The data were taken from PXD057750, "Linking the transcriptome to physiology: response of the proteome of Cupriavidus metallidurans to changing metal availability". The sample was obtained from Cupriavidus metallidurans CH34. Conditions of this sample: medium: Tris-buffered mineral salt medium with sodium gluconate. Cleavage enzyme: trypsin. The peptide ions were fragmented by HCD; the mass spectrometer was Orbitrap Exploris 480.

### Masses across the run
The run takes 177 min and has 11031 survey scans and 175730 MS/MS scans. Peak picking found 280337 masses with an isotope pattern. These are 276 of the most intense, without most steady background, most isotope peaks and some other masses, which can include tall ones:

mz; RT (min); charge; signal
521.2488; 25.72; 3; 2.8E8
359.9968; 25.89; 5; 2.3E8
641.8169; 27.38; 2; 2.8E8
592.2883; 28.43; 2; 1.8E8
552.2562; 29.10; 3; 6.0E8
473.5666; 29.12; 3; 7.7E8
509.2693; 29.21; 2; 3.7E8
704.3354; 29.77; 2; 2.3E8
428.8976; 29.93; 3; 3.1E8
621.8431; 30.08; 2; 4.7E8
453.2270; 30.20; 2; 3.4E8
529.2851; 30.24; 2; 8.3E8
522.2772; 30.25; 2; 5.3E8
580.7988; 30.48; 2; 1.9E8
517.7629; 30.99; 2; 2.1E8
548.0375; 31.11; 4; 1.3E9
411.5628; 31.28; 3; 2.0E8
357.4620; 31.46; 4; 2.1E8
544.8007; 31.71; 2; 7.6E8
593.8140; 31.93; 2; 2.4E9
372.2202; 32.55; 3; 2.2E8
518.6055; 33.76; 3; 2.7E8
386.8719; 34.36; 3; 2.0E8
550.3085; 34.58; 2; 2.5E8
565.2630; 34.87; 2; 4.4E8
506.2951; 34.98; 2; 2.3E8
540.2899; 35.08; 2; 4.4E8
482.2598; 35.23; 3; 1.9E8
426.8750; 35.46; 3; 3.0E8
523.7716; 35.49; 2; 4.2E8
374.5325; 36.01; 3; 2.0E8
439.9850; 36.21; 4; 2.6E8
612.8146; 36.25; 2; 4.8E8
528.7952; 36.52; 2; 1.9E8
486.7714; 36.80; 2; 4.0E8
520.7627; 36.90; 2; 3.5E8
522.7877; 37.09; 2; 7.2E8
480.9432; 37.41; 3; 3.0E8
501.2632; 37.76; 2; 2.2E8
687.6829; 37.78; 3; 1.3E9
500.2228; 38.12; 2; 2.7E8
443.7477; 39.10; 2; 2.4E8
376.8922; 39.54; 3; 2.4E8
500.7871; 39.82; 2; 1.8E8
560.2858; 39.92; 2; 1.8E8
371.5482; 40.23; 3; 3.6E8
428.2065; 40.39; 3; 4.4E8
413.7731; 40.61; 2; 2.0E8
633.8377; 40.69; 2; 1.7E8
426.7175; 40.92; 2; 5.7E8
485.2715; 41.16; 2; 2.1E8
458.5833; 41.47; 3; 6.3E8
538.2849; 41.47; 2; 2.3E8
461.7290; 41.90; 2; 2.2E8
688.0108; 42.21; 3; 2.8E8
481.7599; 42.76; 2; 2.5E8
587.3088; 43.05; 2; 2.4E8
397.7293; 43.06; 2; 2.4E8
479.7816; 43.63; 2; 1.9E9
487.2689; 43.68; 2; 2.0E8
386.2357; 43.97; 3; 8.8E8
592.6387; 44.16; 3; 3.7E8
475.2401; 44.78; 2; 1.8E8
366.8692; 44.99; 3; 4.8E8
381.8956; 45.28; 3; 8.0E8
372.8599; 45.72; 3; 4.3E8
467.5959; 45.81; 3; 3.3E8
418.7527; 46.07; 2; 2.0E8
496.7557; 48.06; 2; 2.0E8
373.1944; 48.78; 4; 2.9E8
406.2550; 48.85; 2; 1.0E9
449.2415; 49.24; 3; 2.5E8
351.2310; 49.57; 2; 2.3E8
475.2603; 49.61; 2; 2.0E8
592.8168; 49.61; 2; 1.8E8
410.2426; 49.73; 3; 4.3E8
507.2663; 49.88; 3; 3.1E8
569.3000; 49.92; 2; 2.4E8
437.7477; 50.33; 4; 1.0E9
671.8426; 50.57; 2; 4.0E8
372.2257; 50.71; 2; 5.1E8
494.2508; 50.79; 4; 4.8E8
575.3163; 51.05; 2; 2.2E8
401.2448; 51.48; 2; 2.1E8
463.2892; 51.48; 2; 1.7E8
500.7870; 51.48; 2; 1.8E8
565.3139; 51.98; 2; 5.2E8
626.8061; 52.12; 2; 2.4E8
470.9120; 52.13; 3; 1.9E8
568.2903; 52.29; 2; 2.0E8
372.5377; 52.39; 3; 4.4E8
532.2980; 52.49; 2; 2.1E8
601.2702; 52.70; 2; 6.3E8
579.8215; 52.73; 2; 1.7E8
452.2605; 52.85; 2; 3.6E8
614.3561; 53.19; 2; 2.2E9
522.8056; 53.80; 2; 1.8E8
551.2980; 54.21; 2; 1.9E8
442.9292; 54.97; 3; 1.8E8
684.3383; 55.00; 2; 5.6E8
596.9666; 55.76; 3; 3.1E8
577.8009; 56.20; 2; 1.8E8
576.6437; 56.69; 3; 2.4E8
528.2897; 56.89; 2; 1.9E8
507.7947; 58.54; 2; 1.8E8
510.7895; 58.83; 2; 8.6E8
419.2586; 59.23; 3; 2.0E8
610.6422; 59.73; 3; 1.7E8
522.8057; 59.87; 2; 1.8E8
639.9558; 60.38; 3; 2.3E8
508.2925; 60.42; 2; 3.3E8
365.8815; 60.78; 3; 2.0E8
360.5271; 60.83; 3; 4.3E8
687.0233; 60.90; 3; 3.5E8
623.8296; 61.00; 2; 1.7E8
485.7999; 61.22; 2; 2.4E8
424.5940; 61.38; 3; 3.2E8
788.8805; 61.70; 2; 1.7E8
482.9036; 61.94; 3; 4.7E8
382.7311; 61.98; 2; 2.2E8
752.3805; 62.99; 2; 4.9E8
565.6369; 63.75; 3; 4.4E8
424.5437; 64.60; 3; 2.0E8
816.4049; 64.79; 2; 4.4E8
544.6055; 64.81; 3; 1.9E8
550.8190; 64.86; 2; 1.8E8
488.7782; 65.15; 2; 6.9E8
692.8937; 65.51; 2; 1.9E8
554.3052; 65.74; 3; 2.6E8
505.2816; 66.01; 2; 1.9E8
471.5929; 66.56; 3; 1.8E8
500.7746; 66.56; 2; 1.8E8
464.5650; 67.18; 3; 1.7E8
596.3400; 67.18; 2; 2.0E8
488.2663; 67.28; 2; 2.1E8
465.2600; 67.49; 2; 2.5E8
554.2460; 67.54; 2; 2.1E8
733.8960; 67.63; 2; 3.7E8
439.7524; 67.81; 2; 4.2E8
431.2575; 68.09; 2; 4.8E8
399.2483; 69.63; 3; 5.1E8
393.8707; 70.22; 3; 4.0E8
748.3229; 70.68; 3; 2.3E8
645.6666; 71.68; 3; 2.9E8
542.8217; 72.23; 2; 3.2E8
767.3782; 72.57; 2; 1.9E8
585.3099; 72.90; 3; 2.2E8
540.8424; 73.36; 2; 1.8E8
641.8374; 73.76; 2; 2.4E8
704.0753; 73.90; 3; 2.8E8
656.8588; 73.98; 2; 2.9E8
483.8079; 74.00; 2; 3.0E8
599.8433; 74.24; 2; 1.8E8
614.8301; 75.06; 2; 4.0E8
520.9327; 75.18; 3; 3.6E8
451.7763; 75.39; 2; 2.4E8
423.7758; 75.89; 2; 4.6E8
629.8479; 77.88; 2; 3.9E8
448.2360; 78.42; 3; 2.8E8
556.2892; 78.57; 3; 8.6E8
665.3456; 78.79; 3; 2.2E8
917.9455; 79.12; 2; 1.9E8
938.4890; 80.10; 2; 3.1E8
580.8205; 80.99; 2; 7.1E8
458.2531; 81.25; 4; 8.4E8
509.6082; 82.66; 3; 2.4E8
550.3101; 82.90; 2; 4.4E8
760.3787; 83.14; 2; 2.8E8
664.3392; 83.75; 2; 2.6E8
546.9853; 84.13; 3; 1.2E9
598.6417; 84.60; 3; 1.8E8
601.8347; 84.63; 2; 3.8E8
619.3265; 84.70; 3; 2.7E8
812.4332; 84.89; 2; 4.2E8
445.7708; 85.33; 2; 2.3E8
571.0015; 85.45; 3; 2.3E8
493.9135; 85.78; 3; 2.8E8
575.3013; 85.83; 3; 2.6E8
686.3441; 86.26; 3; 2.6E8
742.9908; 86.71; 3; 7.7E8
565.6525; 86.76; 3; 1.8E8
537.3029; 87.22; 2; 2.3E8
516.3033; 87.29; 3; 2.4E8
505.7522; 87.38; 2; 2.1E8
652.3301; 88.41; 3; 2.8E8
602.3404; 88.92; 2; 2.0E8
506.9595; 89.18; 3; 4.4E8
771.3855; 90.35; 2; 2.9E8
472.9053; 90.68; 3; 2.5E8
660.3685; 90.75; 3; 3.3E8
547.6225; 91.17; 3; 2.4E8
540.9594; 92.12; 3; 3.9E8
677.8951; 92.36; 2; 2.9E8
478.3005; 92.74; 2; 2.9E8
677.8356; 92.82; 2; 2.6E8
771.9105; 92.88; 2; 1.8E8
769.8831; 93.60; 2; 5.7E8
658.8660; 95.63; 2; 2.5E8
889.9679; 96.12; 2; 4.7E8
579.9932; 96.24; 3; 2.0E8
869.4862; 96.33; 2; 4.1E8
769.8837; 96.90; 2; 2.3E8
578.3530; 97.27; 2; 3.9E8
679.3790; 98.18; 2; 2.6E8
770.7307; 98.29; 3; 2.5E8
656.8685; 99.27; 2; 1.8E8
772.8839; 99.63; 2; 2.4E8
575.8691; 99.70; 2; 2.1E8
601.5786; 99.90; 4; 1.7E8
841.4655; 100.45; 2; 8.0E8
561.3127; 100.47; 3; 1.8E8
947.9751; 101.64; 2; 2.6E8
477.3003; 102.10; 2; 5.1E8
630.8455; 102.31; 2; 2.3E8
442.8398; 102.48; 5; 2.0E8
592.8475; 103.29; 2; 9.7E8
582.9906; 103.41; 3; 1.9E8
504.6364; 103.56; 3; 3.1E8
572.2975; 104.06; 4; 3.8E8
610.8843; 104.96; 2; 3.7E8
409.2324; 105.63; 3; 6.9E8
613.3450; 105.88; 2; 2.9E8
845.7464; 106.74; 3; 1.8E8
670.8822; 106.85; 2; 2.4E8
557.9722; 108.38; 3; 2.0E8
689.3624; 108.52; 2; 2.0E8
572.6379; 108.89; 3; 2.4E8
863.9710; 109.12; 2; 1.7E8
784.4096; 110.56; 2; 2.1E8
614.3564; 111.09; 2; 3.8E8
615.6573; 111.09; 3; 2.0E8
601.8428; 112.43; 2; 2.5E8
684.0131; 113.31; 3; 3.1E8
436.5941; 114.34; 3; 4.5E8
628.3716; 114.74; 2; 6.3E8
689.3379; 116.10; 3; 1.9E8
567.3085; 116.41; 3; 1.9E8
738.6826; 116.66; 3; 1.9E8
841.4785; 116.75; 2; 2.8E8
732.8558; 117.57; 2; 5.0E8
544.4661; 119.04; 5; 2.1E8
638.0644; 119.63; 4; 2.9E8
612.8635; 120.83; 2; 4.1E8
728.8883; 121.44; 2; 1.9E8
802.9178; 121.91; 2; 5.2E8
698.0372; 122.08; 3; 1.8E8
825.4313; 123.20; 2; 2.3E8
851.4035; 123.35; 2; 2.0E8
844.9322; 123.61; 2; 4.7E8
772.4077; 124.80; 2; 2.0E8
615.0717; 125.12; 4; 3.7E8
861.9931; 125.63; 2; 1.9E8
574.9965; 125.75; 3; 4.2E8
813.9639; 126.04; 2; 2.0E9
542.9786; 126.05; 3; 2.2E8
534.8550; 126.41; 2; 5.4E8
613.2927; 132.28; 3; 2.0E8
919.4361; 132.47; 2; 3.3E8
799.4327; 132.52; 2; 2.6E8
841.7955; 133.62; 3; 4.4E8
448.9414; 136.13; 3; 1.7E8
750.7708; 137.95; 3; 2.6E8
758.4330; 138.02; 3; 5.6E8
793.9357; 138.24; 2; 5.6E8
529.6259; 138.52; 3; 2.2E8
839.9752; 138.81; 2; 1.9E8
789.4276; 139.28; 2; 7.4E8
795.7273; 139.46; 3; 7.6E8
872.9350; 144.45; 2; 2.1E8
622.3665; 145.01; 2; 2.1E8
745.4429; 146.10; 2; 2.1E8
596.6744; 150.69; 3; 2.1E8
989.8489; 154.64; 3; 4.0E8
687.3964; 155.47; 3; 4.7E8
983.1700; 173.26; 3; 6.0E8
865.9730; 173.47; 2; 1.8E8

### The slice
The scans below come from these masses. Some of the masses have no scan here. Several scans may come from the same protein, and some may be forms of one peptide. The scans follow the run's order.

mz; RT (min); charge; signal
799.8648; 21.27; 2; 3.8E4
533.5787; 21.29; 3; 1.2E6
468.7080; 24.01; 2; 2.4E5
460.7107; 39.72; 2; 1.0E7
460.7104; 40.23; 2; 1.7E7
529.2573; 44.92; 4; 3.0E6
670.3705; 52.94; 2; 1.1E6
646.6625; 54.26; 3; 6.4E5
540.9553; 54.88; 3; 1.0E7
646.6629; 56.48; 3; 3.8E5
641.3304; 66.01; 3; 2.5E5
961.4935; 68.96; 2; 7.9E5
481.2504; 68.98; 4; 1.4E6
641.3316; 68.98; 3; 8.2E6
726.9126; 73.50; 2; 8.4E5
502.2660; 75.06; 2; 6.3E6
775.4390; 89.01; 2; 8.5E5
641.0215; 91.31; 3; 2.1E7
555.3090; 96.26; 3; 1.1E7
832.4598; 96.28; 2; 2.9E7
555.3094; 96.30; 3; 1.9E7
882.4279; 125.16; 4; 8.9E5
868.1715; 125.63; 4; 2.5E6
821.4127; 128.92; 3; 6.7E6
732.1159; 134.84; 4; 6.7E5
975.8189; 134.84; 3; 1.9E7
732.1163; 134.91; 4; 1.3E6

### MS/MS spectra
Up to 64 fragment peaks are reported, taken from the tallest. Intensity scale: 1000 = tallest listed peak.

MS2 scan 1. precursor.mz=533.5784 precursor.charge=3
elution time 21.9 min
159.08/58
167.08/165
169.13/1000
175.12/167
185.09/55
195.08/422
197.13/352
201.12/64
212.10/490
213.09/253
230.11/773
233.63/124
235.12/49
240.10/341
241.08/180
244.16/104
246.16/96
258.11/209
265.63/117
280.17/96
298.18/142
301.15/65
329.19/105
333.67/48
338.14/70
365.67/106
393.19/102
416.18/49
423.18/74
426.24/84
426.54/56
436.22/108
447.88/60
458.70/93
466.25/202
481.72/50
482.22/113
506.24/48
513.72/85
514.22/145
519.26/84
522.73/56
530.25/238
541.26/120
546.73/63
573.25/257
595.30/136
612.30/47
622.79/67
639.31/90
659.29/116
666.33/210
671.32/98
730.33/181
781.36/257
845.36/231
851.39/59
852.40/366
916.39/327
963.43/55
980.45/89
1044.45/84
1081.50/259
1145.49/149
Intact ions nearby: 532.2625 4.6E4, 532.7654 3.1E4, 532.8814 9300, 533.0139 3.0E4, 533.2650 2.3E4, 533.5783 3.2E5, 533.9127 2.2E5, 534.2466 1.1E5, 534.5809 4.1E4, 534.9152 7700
Best candidate: QEPVTQADAEHM[Oxidation]AR (prob. 99%)
Protein: Cysteine synthase (cysM, Q1LQF9)
Assigned peaks:
y1 +R	175.12
y2 +A	246.16
y3 +M[Oxidation]	393.19
y4 +H	530.25
y4(2+)	265.63
y5 +E	659.29
y6 +A	730.33
y6(2+)	365.67
y7 +D	845.36
y7(2+)	423.18
y8 +A	916.39
y8(2+)	458.70
y9 +Q	1044.45
y9(2+)	522.73
y10 +T	1145.49
y10(2+)	573.25
y11(2+) +V	622.79
y12(2+) +P	671.32
y12(3+)	447.88
b2 +QE	258.11
y3-64	329.19
y4-64	466.25
y4-64(2+)	233.63
y5-64	595.30
y6-64	666.33
y6-64(2+)	333.67
y7-64	781.36
y8-64	852.40
y9-64	980.45
y9-18(2+)	513.72
y9-17(2+)	514.22
y10-64	1081.50
y10-64(2+)	541.26
y12-64(2+)	639.31
b2-18	240.10
b2-17	241.08
b3-17	338.14
b4-18	436.22
b8-18	851.39
a2	230.11
int PV-28	169.13
int PV	197.13
int VT	201.12
int PVT-18	280.17
int PVT	298.18
int TQA	301.15
int TQAD	416.18
int PVTQ	426.24
int PVTQAD	612.30

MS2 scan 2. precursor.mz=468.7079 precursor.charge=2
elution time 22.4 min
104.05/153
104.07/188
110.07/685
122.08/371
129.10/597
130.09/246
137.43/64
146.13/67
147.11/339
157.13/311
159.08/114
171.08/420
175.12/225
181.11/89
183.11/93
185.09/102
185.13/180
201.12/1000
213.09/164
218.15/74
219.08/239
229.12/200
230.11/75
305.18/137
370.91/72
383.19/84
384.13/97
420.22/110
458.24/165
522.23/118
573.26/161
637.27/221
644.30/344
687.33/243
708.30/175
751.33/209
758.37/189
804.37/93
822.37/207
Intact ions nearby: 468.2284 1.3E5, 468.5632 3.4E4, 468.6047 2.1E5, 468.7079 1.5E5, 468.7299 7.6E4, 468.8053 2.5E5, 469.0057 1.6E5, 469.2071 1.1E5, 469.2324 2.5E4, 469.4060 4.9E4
Best candidate: DLADAM[Oxidation]ER (prob. 98%)
Protein: Cysteine synthase (cysM, Q1LQF9)
Assigned peaks:
y1 +R	175.12
y4 +AM[Oxidation]E	522.23
y5 +D	637.27
y6 +A	708.30
b2 +DL	229.12
y4-64	458.24
y5-64	573.26
y6-64	644.30
a2	201.12
imm. M	104.05

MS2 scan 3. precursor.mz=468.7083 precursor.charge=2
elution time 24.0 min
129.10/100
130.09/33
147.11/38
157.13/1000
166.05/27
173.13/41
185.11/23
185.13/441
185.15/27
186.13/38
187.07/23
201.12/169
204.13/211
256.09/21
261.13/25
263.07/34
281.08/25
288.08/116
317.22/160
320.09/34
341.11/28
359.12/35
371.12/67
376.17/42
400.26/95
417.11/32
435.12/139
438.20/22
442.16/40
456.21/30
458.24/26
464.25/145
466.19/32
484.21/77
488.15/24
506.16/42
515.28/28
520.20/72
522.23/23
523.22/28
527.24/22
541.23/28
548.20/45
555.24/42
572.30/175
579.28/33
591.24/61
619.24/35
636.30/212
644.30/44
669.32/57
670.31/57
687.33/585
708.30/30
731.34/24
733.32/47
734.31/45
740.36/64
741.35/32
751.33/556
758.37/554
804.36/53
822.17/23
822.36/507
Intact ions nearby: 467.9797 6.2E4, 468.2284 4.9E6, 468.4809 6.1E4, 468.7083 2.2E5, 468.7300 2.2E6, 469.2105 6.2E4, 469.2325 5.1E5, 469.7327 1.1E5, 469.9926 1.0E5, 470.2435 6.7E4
Best candidate: DLADAM[Oxidation]ER (prob. 90%)
Protein: Cysteine synthase (cysM, Q1LQF9)
Assigned peaks:
y4	522.23
y6 +AD	708.30
y4-64	458.24
y5-18	619.24
y6-64	644.30
y7-17	804.36
a2	201.12

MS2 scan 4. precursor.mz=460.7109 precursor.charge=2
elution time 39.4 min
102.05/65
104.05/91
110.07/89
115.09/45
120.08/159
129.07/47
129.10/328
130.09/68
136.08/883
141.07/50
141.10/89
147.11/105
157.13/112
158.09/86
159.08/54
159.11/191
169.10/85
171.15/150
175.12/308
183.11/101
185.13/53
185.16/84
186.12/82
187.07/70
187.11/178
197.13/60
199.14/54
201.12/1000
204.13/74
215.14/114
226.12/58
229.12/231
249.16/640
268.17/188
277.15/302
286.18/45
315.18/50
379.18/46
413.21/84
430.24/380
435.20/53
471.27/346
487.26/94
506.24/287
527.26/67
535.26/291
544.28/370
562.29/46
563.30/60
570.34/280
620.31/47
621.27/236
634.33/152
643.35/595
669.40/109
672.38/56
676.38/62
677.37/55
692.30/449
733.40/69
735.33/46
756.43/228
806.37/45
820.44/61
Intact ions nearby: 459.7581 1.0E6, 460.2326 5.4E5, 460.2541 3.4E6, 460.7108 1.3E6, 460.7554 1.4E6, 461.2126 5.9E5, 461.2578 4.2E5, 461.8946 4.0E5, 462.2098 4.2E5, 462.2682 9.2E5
Relative to scan 2, this peptide measures about 15.99 Da lighter. Recurring here: scan 2's b2 and y1. Moved by the same mass: scan 2's y4 to 506.24, y5 to 621.27, y6 to 692.30.
Best candidate: DLADAMER (prob. 98%)
Protein: Cysteine synthase (cysM, Q1LQF9)
Assigned peaks:
y1 +R	175.12
y3 +ME	435.20
y4 +A	506.24
y5 +D	621.27
y6 +A	692.30
b2 +DL	229.12
y1-17	158.09
a2	201.12
imm. E	102.05
imm. M	104.05

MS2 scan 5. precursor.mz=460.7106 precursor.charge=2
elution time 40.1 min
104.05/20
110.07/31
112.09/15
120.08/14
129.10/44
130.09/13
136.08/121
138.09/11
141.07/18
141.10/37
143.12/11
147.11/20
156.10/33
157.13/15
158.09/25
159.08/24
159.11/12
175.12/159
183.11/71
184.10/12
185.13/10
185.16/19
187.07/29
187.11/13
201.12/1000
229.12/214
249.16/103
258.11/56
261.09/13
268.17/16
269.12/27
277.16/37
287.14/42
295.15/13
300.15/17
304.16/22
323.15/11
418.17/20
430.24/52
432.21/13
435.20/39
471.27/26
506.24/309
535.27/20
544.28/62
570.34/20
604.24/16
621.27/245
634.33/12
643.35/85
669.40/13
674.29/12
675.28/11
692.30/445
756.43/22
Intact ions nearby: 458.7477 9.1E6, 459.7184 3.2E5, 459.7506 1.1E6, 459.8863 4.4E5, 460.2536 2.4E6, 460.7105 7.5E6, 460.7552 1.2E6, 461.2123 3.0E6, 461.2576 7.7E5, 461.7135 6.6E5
The same precursor as scan 4. Shared peaks include that scan's b2, y1, y3, y4, y5 and y6.
Best candidate: DLADAMER (prob. 99%)
Protein: Cysteine synthase (cysM, Q1LQF9)
Assigned peaks:
y1 +R	175.12
y2 +E	304.16
y3 +M	435.20
y4 +A	506.24
y5 +D	621.27
y6 +A	692.30
b2 +DL	229.12
b3 +A	300.15
y1-17	158.09
y2-17	287.14
y3-17	418.17
y5-17	604.24
y6-18	674.29
y6-17	675.28
a2	201.12
int LA-28	157.13
int AD-28	159.08
int LA	185.13
int AD	187.07
int ADA	258.11
int ME	261.09
imm. M	104.05
imm. R-17	112.09

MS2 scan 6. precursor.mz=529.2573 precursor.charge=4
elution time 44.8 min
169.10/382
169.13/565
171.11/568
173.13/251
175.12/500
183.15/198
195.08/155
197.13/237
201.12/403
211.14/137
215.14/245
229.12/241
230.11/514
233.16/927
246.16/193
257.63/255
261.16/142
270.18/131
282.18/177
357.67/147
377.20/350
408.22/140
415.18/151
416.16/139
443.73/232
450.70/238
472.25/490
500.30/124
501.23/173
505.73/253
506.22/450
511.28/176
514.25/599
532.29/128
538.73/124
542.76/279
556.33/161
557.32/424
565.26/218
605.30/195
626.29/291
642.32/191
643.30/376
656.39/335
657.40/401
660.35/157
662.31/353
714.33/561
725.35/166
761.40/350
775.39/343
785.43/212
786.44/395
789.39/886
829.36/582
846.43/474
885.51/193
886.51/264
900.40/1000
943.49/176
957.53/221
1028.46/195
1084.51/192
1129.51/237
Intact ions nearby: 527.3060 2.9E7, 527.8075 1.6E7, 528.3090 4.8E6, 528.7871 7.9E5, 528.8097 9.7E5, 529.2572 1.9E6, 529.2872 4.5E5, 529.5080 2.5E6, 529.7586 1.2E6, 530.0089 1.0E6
Best candidate: FIDRQEPVTQADAEHMAR (prob. 99%)
Protein: Cysteine synthase (cysM, Q1LQF9)
Assigned peaks:
y1 +R	175.12
y2 +A	246.16
y3 +M	377.20
y4 +H	514.25
y4(2+)	257.63
y5 +E	643.30
y6 +A	714.33
y6(2+)	357.67
y7 +D	829.36
y7(2+)	415.18
y8 +A	900.40
y8(2+)	450.70
y9 +Q	1028.46
y10 +T	1129.51
y10(2+)	565.26
b2 +FI	261.16
b4 +DR	532.29
b5 +Q	660.35
b6 +E	789.39
b7(2+) +P	443.73
y9-18(2+)	505.73
y9-17(2+)	506.22
a2	233.16
a6	761.40
int PV-28	169.13
int VT-28	173.13
int PV	197.13
int VT	201.12
int ID	229.12
int TQ	230.11
Likely also present: IPALGEAETR (2+), giving b2 211.14, b3 282.18, y6 662.31, y7 775.39, y8 846.43, y9 943.49

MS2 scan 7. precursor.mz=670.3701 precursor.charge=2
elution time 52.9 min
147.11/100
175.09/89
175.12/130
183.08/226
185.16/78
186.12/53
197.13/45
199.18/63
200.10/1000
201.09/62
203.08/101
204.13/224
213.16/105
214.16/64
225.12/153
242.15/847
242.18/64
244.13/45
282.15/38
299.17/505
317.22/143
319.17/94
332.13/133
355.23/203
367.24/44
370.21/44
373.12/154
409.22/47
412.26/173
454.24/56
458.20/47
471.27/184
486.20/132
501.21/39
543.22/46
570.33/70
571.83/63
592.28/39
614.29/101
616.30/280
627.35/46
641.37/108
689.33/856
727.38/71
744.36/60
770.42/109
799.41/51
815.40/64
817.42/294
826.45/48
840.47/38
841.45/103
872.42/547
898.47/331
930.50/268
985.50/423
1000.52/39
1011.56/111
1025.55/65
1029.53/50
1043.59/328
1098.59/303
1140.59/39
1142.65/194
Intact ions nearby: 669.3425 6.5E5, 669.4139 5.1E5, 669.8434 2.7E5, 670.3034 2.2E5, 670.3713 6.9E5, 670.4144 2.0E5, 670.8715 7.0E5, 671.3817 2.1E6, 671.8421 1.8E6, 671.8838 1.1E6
Best candidate: IQIIGAQPAEGSR (prob. 99%)
Protein: Cysteine synthase (cysM, Q1LQF9)
Assigned peaks:
y1 +R	175.12
y3 +GS	319.17
y6 +PAE	616.30
y7 +Q	744.36
y8 +A	815.40
y9 +G	872.42
y10 +I	985.50
y11 +I	1098.59
b2 +IQ	242.15
b3 +I	355.23
b2-17	225.12
a2	214.16
int IGAQ	370.21
int QIIG	412.26

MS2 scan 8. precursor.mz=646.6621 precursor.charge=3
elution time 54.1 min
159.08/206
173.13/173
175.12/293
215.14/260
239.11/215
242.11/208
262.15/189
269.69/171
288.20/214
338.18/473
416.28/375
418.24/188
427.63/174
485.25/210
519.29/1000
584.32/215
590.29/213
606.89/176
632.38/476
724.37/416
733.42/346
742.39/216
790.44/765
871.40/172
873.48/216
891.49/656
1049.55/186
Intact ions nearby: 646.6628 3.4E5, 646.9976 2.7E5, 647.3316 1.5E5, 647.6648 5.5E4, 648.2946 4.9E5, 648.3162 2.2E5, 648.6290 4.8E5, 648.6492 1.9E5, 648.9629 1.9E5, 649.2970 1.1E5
Best candidate: VTHFVSAM[Oxidation]GTTGTITGVSR (prob. 99%)
Protein: Cysteine synthase (cysM, Q1LQF9)
Assigned peaks:
y1 +R	175.12
y2 +S	262.15
y4 +GV	418.24
y5 +T	519.29
y6 +I	632.38
y7 +T	733.42
y8 +G	790.44
y9 +T	891.49
y11 +GT	1049.55
b3 +VTH	338.18
b4 +F	485.25
b5 +V	584.32
b7 +SA	742.39
y9-18	873.48
y12-17(2+)	590.29
b7-18	724.37
b8-18	871.40
a2	173.13
int SA	159.08
int TI	215.14
int TH	239.11

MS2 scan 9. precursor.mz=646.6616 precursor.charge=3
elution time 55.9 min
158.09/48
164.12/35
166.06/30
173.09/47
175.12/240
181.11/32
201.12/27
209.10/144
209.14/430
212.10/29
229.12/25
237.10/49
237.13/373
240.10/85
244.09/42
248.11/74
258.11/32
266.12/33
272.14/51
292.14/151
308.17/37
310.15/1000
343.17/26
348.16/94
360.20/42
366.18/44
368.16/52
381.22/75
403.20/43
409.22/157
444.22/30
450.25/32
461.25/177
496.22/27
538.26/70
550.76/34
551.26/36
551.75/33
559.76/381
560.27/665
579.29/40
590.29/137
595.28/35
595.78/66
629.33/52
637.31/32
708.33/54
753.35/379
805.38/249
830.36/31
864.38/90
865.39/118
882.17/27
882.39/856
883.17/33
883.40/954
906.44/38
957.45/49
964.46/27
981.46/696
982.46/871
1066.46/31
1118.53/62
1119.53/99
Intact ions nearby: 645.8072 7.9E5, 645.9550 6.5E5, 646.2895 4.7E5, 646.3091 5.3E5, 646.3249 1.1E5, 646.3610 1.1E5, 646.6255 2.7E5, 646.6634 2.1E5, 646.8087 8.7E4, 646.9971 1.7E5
Best candidate: VTHFVSAM[Oxidation]GTTGTITGVSR (prob. 40%)
Protein: Cysteine synthase (cysM, Q1LQF9), if the peptide is right
Assigned peaks:
y1 +R	175.12
b2 +VT	201.12
y1-17	158.09
y6-17(2+)	308.17
y12-17(2+)	590.29

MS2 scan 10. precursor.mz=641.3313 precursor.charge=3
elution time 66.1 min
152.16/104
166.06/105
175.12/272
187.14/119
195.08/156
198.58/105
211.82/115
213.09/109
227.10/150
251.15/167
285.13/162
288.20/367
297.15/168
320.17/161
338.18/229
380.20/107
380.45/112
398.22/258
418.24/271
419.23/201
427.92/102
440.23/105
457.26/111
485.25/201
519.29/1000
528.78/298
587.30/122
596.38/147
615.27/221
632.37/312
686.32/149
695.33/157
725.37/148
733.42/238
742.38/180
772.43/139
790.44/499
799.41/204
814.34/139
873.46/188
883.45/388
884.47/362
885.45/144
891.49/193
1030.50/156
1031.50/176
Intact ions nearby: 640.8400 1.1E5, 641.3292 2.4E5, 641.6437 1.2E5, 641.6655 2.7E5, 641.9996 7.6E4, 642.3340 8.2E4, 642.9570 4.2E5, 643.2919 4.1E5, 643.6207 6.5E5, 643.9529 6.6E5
Relative to scan 8, the neutral mass is about 15.99 Da lighter. The peaks in common include that scan's b7, y1, y4, y5, y6, y7, y8 and y9.
Best candidate: VTHFVSAMGTTGTITGVSR (prob. 99%)
Protein: Cysteine synthase (cysM, Q1LQF9)
Assigned peaks:
y1 +R	175.12
y4 +GVS	418.24
y5 +T	519.29
y6 +I	632.37
y7 +T	733.42
y8 +G	790.44
y9 +T	891.49
b3 +VTH	338.18
b4 +F	485.25
b7 +VSA	742.38
b10 +MGT	1031.50
y8-18	772.43
y9-18	873.46
b3-18	320.17
a4	457.26
int HF	285.13

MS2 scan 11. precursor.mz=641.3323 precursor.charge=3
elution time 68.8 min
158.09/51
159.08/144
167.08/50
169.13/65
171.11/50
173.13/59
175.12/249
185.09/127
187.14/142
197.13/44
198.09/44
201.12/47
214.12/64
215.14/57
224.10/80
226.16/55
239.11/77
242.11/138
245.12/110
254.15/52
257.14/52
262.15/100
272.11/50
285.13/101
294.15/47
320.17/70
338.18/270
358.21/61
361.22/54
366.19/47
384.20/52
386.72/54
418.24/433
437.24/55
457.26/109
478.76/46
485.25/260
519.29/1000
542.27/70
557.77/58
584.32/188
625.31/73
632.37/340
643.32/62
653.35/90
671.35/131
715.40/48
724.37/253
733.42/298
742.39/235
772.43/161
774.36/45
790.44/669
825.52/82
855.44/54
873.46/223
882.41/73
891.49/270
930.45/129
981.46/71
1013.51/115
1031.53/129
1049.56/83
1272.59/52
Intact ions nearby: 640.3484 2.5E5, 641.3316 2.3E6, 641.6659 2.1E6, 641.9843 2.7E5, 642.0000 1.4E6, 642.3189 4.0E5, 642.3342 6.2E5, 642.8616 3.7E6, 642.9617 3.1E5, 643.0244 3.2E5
Same precursor as scan 10, but 3 min later. Recurring here: that scan's b7, y1, y4, y5, y6, y7, y8 and y9.
Best candidate: VTHFVSAMGTTGTITGVSR (prob. 99%)
Protein: Cysteine synthase (cysM, Q1LQF9)
Assigned peaks:
y1 +R	175.12
y2 +S	262.15
y3 +V	361.22
y4 +G	418.24
y5 +T	519.29
y6 +I	632.37
y7 +T	733.42
y8 +G	790.44
y9 +T	891.49
y11 +GT	1049.56
b2 +VT	201.12
b3 +H	338.18
b4 +F	485.25
b5 +V	584.32
b6 +S	671.35
b7 +A	742.39
b9 +MG	930.45
y1-17	158.09
y2-17	245.12
y7-18(2+)	358.21
y8-18	772.43
y8-18(2+)	386.72
y9-18(2+)	437.24
b3-18	320.17
b6-18	653.35
b7-18	724.37
b11-18(2+)	557.77
b13-18	1272.59
a2	173.13
a4	457.26
int SA	159.08
int TI-28	187.14
int TI-18	197.13
int TI	215.14
int TH	239.11
int HF-28	257.14
int HF	285.13
int HFV	384.20

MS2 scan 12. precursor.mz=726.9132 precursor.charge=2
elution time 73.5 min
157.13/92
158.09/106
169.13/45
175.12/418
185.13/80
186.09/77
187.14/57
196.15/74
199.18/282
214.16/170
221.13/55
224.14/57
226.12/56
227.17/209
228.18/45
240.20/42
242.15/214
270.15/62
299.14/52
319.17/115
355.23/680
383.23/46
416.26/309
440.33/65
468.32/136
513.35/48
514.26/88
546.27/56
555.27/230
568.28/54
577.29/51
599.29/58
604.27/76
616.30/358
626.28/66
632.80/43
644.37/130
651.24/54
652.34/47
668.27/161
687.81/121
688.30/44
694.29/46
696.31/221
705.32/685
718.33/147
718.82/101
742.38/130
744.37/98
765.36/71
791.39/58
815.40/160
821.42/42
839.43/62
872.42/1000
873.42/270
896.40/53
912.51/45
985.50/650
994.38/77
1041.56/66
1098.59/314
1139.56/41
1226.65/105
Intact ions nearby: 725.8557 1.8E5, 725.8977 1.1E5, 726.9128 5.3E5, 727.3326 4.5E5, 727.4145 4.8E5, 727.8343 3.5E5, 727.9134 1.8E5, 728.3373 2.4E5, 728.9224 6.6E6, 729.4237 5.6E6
Relative to scan 7, this peptide measures about 113.09 Da heavier. The peaks in common include scan 7's y1, y3, y6, y7, y8, y9, y10 and y11. Shifted by that mass: that scan's b2 to 355.23 (b3 here), b3 to 468.32 (b4 here).
Best candidate: LIQIIGAQPAEGSR (prob. 99%)
Protein: Cysteine synthase (cysM, Q1LQF9)
Assigned peaks:
y1 +R	175.12
y3 +GS	319.17
y6 +PAE	616.30
y7 +Q	744.37
y8 +A	815.40
y9 +G	872.42
y10 +I	985.50
y11 +I	1098.59
y12 +Q	1226.65
b2 +LI	227.17
b3 +Q	355.23
b4 +I	468.32
y1-17	158.09
a2	199.18
a4	440.33
int IQ-28	214.16
int QP	226.12
int IQ	242.15

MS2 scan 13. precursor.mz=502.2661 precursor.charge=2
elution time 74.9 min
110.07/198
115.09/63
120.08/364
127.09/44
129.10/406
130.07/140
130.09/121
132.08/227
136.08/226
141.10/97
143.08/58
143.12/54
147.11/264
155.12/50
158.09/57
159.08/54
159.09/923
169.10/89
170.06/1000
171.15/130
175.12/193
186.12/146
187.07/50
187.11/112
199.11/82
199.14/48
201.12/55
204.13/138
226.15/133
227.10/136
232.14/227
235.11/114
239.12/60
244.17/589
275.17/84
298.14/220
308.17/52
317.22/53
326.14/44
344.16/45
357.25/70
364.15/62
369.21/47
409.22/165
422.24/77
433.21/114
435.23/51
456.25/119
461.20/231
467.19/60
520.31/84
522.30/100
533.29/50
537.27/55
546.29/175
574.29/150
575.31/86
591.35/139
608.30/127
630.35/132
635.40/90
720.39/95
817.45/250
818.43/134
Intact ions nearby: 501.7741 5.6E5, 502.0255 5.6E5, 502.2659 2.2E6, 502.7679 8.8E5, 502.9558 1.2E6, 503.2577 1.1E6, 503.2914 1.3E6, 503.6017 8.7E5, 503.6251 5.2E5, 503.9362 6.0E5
Best candidate: WPEAYLPK (prob. 99%)
Protein: Cysteine synthase (cysM, Q1LQF9)
Assigned peaks:
y1 +K	147.11
y2 +P	244.17
y3 +L	357.25
y4 +Y	520.31
y5 +A	591.35
y6 +E	720.39
y7 +P	817.45
y7(2+)	409.22
y1-18	129.10
y1-17	130.09
y2-18	226.15
int PEA	298.14
int EAY	364.15
int PEAY	461.20
int PEAYL	574.29
imm. Y	136.08
imm. W	159.09

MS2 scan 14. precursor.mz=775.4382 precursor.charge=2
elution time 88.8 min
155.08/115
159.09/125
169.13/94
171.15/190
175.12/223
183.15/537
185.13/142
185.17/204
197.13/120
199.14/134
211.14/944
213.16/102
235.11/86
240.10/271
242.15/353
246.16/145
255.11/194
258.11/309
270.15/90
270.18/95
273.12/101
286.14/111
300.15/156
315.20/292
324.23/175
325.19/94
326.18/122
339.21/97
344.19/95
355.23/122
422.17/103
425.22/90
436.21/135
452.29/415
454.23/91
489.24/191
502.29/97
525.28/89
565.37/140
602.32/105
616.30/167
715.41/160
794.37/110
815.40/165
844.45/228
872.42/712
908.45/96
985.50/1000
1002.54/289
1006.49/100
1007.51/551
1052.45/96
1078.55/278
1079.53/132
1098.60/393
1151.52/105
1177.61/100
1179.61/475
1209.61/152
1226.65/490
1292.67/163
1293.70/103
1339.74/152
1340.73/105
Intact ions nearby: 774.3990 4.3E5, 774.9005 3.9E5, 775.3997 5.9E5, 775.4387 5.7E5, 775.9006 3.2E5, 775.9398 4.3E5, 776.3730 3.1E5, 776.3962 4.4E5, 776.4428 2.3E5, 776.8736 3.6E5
Against scan 12, the neutral mass is about 97.05 Da heavier. Recurring here: that scan's y1, y6, y8, y9, y10, y11 and y12. Moved by the same mass: that scan's b2 to 324.23 (b3 here), b3 to 452.29 (b4 here), b4 to 565.37 (b5 here).
Best candidate: PLIQIIGAQPAEGSR (prob. 99%)
Protein: Cysteine synthase (cysM, Q1LQF9)
Assigned peaks:
y1 +R	175.12
y6	616.30
y8 +AQ	815.40
y9 +G	872.42
y10 +I	985.50
y11 +I	1098.60
y12 +Q	1226.65
y13 +I	1339.74
b2 +PL	211.14
b3 +I	324.23
b4 +Q	452.29
b5 +I	565.37
y12-17	1209.61
a2	183.15
int AEG-18	240.10
int IQ	242.15
int AEG	258.11
int LIQ	355.23

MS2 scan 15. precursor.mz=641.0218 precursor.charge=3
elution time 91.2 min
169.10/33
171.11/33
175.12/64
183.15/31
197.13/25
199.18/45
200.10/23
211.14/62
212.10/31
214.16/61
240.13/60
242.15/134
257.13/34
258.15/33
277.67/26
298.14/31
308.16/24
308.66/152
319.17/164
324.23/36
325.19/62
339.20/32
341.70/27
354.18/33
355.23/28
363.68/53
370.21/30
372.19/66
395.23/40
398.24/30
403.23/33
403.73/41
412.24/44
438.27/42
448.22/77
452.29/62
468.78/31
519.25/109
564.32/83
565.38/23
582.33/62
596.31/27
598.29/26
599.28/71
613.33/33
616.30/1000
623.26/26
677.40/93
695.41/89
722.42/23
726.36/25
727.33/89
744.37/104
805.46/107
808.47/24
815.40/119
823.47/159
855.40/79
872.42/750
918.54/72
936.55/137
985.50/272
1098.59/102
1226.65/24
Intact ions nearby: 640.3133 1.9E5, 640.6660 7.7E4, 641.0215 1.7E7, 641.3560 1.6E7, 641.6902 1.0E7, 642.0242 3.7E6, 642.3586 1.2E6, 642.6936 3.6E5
Compared with scan 14, the neutral mass is about 371.18 Da heavier. The peaks in common include scan 14's y1, y6, y8, y9, y10, y11 and y12. Moved by the same mass: scan 14's b2 to 582.33 (b5 here), b3 to 695.41 (b6 here), b4 to 823.47 (b7 here), b5 to 936.55 (b8 here).
Best candidate: EKNPLIQIIGAQPAEGSR (prob. 99%)
Protein: Cysteine synthase (cysM, Q1LQF9)
Assigned peaks:
y1 +R	175.12
y3 +GS	319.17
y4 +E	448.22
y5 +A	519.25
y6 +P	616.30
y6(2+)	308.66
y7 +Q	744.37
y8 +A	815.40
y9 +G	872.42
y10 +I	985.50
y11 +I	1098.59
y12 +Q	1226.65
b2 +EK	258.15
b3 +N	372.19
b5 +PL	582.33
b6 +I	695.41
b7 +Q	823.47
b7(2+)	412.24
b8 +I	936.55
b8(2+)	468.78
y6-18	598.29
y6-17	599.28
y7-18	726.36
y7-17	727.33
y7-18(2+)	363.68
y9-17	855.40
b2-18	240.13
b3-18	354.18
b5-18	564.32
b6-18	677.40
b6-18(2+)	339.20
b7-18	805.46
b7-18(2+)	403.23
b7-17(2+)	403.73
b8-18	918.54
int PA	169.10
int IG	171.11
int PL-28	183.15
int AQ	200.10
int PL	211.14
int NP	212.10
int IQ-28	214.16
int IQ	242.15
int GAQ	257.13
int PAE	298.14
int PLI	324.23
int NPL	325.19
int LIQ	355.23
int IGAQ	370.21
int NPLI	438.27
int PLIQ	452.29

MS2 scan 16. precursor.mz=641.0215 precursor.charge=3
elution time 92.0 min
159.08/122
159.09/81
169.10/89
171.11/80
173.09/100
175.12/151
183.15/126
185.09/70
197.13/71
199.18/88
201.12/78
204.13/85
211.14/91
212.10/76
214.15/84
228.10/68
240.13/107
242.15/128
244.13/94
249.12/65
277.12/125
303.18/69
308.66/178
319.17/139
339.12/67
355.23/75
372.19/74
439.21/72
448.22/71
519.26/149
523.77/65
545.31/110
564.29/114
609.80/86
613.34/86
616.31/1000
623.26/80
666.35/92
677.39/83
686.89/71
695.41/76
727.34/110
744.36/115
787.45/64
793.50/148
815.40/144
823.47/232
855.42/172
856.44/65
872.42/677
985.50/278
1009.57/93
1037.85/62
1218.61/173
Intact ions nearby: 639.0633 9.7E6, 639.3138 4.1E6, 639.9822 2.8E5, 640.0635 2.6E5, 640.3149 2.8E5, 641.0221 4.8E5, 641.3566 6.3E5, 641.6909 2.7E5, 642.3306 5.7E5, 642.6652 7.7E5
Same precursor as scan 15. Recurring here: scan 15's y4, y5, y6, y6(2+), y7, y8, y9 and y10.
Best candidate: EKNPLIQIIGAQPAEGSR (prob. 99%)
Protein: Cysteine synthase (cysM, Q1LQF9)
Assigned peaks:
y1 +R	175.12
y3 +GS	319.17
y4 +E	448.22
y5 +A	519.26
y6 +P	616.31
y6(2+)	308.66
y7 +Q	744.36
y8 +A	815.40
y9 +G	872.42
y10 +I	985.50
b3 +EKN	372.19
b6 +PLI	695.41
b7 +Q	823.47
y7-17	727.34
b2-18	240.13
b6-18	677.39
int PA	169.10
int IG	171.11
int PL-28	183.15
int PL	211.14
int NP	212.10
int LIQ	355.23

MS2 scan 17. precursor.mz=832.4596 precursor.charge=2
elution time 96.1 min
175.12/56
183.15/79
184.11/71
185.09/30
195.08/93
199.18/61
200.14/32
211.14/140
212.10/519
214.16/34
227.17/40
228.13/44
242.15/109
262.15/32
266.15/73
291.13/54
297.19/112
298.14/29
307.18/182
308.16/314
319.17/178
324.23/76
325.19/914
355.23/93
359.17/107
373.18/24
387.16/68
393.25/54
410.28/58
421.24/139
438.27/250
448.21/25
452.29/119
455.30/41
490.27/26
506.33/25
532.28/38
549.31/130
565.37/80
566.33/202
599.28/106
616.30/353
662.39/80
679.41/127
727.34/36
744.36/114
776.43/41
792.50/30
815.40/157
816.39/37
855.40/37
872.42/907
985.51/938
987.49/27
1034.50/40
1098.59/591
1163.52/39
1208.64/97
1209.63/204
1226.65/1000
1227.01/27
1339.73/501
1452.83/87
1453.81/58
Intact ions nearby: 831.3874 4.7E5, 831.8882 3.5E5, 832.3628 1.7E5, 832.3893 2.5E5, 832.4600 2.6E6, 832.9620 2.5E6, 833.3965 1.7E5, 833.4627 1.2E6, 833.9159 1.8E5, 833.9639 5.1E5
Relative to scan 14, this peptide measures about 114.04 Da heavier. The peaks in common include scan 14's y1, y6, y8, y9, y10, y11, y12 and y13. Shifted by that mass: scan 14's b2 to 325.19 (b3 here), b3 to 438.27 (b4 here), b4 to 566.33 (b5 here), b5 to 679.41 (b6 here).
Best candidate: NPLIQIIGAQPAEGSR (prob. 99%)
Protein: Cysteine synthase (cysM, Q1LQF9)
Assigned peaks:
y1 +R	175.12
y2 +S	262.15
y3 +G	319.17
y4 +E	448.21
y6 +PA	616.30
y7 +Q	744.36
y8 +A	815.40
y9 +G	872.42
y10 +I	985.51
y11 +I	1098.59
y12 +Q	1226.65
y13 +I	1339.73
b2 +NP	212.10
b3 +L	325.19
b4 +I	438.27
b5 +Q	566.33
b6 +I	679.41
b7 +I	792.50
y6-17	599.28
y7-17	727.34
y9-17	855.40
y12-18	1208.64
y12-17	1209.63
b2-17	195.08
b3-18	307.18
b3-17	308.16
b4-17	421.24
b5-17	549.31
b6-17	662.39
a2	184.11
a3	297.19
a4	410.28
int PL-28	183.15
int LI-28	199.18
int PL	211.14
int IQ-28	214.16
int LI	227.17
int IQ	242.15
int PAE	298.14
int PLI	324.23
int LIQ	355.23
int PLIQ	452.29
int PLIQI	565.37

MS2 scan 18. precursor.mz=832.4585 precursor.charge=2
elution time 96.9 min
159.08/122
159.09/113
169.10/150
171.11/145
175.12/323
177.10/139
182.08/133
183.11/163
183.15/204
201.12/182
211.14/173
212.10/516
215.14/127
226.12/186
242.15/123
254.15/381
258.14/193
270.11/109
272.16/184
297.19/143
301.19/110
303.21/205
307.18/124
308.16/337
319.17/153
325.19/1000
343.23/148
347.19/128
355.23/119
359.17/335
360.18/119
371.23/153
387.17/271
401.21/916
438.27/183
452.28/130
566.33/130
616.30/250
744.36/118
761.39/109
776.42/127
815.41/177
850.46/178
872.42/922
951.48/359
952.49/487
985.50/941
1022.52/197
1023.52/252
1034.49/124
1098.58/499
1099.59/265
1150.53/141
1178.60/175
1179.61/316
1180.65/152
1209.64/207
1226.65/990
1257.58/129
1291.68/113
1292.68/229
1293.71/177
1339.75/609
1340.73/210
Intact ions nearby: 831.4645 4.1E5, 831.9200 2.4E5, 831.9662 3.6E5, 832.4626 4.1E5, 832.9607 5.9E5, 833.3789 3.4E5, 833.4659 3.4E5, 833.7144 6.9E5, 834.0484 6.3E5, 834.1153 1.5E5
Same precursor as scan 17. Shared peaks include scan 17's y3, y6, y7, y9, y10, y11, y12 and y13.
Best candidate: NPLIQIIGAQPAEGSR (prob. 99%)
Protein: Cysteine synthase (cysM, Q1LQF9)
Assigned peaks:
y1 +R	175.12
y3 +GS	319.17
y6 +PAE	616.30
y7 +Q	744.36
y9 +GA	872.42
y10 +I	985.50
y11 +I	1098.58
y12 +Q	1226.65
y13 +I	1339.75
b2 +NP	212.10
b3 +L	325.19
b4 +I	438.27
b5 +Q	566.33
y12-17	1209.64
b3-18	307.18
b3-17	308.16
a3	297.19
int PA	169.10
int IG	171.11
int PL-28	183.15
int PL	211.14
int QP	226.12
int IQ	242.15
int LIQ	355.23
int PLIQ	452.28
Likely also present: LSAVLGVAPQPLDPER (2+), giving b2 201.12, b3 272.16, b4 371.23, y3 401.21, y8 951.48, y9 1022.52

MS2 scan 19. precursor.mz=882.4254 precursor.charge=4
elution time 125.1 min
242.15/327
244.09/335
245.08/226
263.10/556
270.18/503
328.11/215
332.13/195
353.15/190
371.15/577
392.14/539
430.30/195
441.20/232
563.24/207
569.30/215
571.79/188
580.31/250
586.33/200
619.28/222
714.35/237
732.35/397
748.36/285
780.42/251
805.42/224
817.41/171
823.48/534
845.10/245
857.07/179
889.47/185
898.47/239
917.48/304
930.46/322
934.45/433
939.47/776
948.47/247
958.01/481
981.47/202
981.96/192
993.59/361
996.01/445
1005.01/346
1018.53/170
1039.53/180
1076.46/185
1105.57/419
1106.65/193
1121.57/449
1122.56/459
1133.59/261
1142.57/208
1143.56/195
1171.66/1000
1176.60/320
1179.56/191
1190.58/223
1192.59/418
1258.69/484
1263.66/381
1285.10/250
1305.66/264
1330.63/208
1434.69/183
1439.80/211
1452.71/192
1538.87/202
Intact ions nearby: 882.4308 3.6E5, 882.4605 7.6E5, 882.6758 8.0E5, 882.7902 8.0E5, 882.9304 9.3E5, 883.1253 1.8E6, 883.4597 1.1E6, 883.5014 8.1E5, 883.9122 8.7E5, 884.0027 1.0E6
Best candidate: GVILDQFANPDNPLAHYETTGPEIWK[Carbamidomethyl]DTDGR (prob. 40%)
Protein: Cysteine synthase (cysM, Q1LQF9), if the peptide is right
Assigned peaks:
y5	563.24
y6 +K[Carbamidomethyl]	748.36
y7 +W	934.45
y11	1330.63
y16(2+)	981.47
y22(2+)	1285.10
y22(3+)	857.07
b3 +GVI	270.18

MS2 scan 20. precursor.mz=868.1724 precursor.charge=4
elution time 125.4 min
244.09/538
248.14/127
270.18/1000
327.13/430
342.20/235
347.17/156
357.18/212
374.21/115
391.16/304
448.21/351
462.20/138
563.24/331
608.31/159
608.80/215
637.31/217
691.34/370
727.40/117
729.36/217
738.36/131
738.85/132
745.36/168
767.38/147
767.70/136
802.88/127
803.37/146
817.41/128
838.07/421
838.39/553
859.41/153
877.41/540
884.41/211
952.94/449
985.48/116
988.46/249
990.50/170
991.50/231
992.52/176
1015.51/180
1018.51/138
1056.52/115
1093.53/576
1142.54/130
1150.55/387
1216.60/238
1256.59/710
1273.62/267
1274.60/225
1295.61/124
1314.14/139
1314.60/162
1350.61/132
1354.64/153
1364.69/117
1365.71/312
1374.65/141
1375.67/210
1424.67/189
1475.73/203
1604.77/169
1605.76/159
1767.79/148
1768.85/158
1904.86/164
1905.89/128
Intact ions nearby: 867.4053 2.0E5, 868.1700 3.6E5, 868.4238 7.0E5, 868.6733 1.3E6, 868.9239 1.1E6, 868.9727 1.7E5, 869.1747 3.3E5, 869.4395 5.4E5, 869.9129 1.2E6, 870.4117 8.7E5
Best candidate: GVILDQFANPDNPLAHYETTGPEIWKDTDGR (prob. 99%)
Protein: Cysteine synthase (cysM, Q1LQF9)
Assigned peaks:
y3 +DGR	347.17
y4 +T	448.21
y5 +D	563.24
y6 +K	691.34
y7 +W	877.41
y8 +I	990.50
y10 +PE	1216.60
y10(2+)	608.80
y11 +G	1273.62
y11(2+)	637.31
y12 +T	1374.65
y13 +T	1475.73
y13(2+)	738.36
y14 +E	1604.77
y14(2+)	802.88
y15 +Y	1767.79
y15(2+)	884.41
y16 +H	1904.86
y16(2+)	952.94
y17(2+) +A	988.46
y19(2+) +PL	1093.53
y19(3+)	729.36
y20(2+) +N	1150.55
y20(3+)	767.38
y22(2+) +PD	1256.59
y22(3+)	838.07
b3 +GVI	270.18
y7-18	859.41
int DQ	244.09
int NPD	327.13
int ILD	342.20
int LDQ	357.18
int DQF	391.16
int DQFA	462.20

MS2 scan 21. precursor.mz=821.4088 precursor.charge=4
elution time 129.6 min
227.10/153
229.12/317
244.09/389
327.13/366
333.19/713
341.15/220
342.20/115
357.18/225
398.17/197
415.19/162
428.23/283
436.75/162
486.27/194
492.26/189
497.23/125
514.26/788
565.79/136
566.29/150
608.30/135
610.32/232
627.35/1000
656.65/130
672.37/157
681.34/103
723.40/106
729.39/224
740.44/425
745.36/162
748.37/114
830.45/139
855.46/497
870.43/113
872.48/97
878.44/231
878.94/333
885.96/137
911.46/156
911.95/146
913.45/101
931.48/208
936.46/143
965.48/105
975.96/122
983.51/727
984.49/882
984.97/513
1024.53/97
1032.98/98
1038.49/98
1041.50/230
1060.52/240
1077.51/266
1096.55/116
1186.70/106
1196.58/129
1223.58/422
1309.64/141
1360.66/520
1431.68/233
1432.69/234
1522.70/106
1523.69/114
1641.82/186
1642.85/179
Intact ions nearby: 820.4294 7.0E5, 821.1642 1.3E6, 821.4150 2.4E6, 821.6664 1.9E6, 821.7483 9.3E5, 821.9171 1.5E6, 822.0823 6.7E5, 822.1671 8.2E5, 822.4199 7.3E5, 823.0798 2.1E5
Best candidate: DGK[Carbamidomethyl]GVILDQFANPDNPLAHYETTGPEIWK (prob. 40%); alternatively [Carbamidomethyl]-DGKGVILDQFANPDNPLAHYETTGPEIWK (prob. 30%)
Positional isomers that this scan does not fully resolve.
Protein: Cysteine synthase (cysM, Q1LQF9), if the peptide is right
Assigned peaks (best match):
y2 +WK	333.19
y5 +PEI	672.37
y6 +G	729.39
y7 +T	830.45
y8 +T	931.48
y9 +E	1060.52
y10 +Y	1223.58
y11 +H	1360.66
y12 +A	1431.68
y14 +PL	1641.82
y15(2+) +N	878.44
y17(2+) +PD	984.49
y17(3+)	656.65
y18(2+) +N	1041.50
b4	415.19
b5 +V	514.26
b6 +I	627.35
b7 +L	740.44
b8 +D	855.46
b8(2+)	428.23
b9 +Q	983.51
b9(2+)	492.26
b10(2+) +F	565.79
y17-17(2+)	975.96
y18-17(2+)	1032.98
b3-17	341.15
b4-17	398.17
b5-17	497.23
b6-17	610.32
b7-17	723.40
a5	486.27
int PE	227.10
int LD	229.12
int DQ	244.09
int NPD	327.13
int ILD	342.20
int LDQ	357.18
int PDNPLA	608.30
b10(2+) 13C	566.29
y15(2+) 13C	878.94
y12 13C	1432.69

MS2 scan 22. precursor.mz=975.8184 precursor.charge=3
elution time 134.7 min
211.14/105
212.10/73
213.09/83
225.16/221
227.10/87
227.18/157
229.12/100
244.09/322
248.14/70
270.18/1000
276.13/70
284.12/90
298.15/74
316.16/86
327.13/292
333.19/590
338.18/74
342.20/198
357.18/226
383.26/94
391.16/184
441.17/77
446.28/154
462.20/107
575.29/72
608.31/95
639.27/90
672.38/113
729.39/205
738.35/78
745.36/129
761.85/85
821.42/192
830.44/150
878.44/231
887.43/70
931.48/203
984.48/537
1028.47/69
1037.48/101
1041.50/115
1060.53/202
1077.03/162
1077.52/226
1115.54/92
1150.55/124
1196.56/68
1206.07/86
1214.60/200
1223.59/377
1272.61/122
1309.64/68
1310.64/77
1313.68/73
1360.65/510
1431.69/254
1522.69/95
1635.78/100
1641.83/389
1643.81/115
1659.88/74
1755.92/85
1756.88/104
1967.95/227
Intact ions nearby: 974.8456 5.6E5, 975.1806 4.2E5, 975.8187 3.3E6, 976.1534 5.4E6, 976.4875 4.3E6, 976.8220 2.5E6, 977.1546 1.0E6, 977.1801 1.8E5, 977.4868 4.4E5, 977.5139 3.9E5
Against scan 20, this peptide measures about 544.23 Da lighter. Recurring here: that scan's b3. Shifted by that mass: scan 20's y7 to 333.19 (y2 here), y8 to 446.28 (y3 here), y10 to 672.38 (y5 here), y11 to 729.39 (y6 here), y12 to 830.44 (y7 here).
Best candidate: GVILDQFANPDNPLAHYETTGPEIWK (prob. 99%)
Protein: Cysteine synthase (cysM, Q1LQF9)
Assigned peaks:
y2 +WK	333.19
y3 +I	446.28
y5 +PE	672.38
y6 +G	729.39
y7 +T	830.44
y8 +T	931.48
y9 +E	1060.53
y10 +Y	1223.59
y11 +H	1360.65
y12 +A	1431.69
y14 +PL	1641.83
y14(2+)	821.42
y15(2+) +N	878.44
y17 +PD	1967.95
y17(2+)	984.48
y18(2+) +N	1041.50
y19(2+) +A	1077.03
y20(2+) +F	1150.55
b3 +GVI	270.18
b4 +L	383.26
y2-17	316.16
y21-17(2+)	1206.07
int PL	211.14
int NP	212.10
int PD	213.09
int PE	227.10
int IL	227.18
int LD	229.12
int DQ	244.09
int QF-28	248.14
int QF	276.13
int GPE	284.12
int NPD	327.13
int ILD	342.20
int LDQ	357.18
int DQF	391.16
int NPDN	441.17
int DQFA	462.20
int PDNPLA	608.31

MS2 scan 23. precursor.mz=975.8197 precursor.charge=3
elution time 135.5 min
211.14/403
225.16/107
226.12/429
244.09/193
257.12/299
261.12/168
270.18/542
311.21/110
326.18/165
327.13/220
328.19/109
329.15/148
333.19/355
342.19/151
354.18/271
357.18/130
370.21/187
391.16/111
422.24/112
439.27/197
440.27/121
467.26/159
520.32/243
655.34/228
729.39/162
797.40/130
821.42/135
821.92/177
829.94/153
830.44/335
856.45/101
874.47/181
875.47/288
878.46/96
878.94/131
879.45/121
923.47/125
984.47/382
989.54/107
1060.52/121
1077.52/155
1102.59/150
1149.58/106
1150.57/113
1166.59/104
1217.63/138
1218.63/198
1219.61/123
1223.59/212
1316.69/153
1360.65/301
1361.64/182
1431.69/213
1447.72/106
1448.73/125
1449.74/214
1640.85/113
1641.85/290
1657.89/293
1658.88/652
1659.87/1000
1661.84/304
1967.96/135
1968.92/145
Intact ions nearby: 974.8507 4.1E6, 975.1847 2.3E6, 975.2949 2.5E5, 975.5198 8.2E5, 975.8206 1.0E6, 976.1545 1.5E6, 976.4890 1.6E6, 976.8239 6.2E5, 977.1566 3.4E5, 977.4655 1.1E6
Same precursor as scan 22. The peaks in common include scan 22's y11, y12, y14, y14(2+), y15(2+), y17, y17(2+) and y20(2+).
Best candidate: GVILDQFANPDNPLAHYETTGPEIWK (prob. 90%)
Protein: Cysteine synthase (cysM, Q1LQF9)
Assigned peaks:
y2 +WK	333.19
y6	729.39
y7 +T	830.44
y9 +ET	1060.52
y10 +Y	1223.59
y11 +H	1360.65
y12 +A	1431.69
y14 +PL	1641.85
y14(2+)	821.42
y15(2+) +N	878.46
y17 +PD	1967.96
y17(2+)	984.47
y20(2+) +FAN	1150.57
b3 +GVI	270.18
y5-17	655.34
int NPD	327.13
int DQF	391.16
y14(2+) 13C	821.92

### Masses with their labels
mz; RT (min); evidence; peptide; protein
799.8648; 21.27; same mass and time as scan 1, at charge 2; QEPVTQADAEHM[Oxidation]AR; cysM
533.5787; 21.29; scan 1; QEPVTQADAEHM[Oxidation]AR; cysM
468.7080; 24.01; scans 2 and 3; DLADAM[Oxidation]ER; cysM
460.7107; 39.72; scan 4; DLADAMER; cysM
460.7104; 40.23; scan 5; DLADAMER; cysM
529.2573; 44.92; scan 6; FIDRQEPVTQADAEHMAR; cysM
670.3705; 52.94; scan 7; IQIIGAQPAEGSR; cysM
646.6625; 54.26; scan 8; VTHFVSAM[Oxidation]GTTGTITGVSR; cysM
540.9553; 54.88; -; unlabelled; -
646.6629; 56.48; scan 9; VTHFVSAM[Oxidation]GTTGTITGVSR (only a guess); cysM, if the peptide is right
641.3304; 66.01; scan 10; VTHFVSAMGTTGTITGVSR; cysM
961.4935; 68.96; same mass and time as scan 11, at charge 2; VTHFVSAMGTTGTITGVSR; cysM
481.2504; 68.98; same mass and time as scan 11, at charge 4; VTHFVSAMGTTGTITGVSR; cysM
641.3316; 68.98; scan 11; VTHFVSAMGTTGTITGVSR; cysM
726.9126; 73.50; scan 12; LIQIIGAQPAEGSR; cysM
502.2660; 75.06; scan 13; WPEAYLPK; cysM
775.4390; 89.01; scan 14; PLIQIIGAQPAEGSR; cysM
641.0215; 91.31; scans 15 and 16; EKNPLIQIIGAQPAEGSR; cysM
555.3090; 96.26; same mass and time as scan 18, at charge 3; NPLIQIIGAQPAEGSR; cysM
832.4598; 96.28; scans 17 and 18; NPLIQIIGAQPAEGSR; cysM
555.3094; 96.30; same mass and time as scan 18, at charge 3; NPLIQIIGAQPAEGSR; cysM
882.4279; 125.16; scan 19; GVILDQFANPDNPLAHYETTGPEIWK[Carbamidomethyl]DTDGR (only a guess); cysM, if the peptide is right
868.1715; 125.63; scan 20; GVILDQFANPDNPLAHYETTGPEIWKDTDGR; cysM
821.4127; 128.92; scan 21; DGK[Carbamidomethyl]GVILDQFANPDNPLAHYETTGPEIWK (only a guess); cysM, if the peptide is right
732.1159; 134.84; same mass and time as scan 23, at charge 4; GVILDQFANPDNPLAHYETTGPEIWK; cysM
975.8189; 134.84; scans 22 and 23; GVILDQFANPDNPLAHYETTGPEIWK; cysM
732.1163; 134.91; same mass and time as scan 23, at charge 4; GVILDQFANPDNPLAHYETTGPEIWK; cysM

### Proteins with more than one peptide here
- Scans 1, 2, 3, 4, 5, 6, 7, 8, 10, 11, 12, 13, 14, 15, 16, 17, 18, 20, 22 and 23: 12 peptides of Cysteine synthase (cysM, Q1LQF9). These scans cover residues 141-148, 152-201, 205-222, 229-236 and 242-259 of its 311 residues. Scans 9, 19 and 21 may belong here too.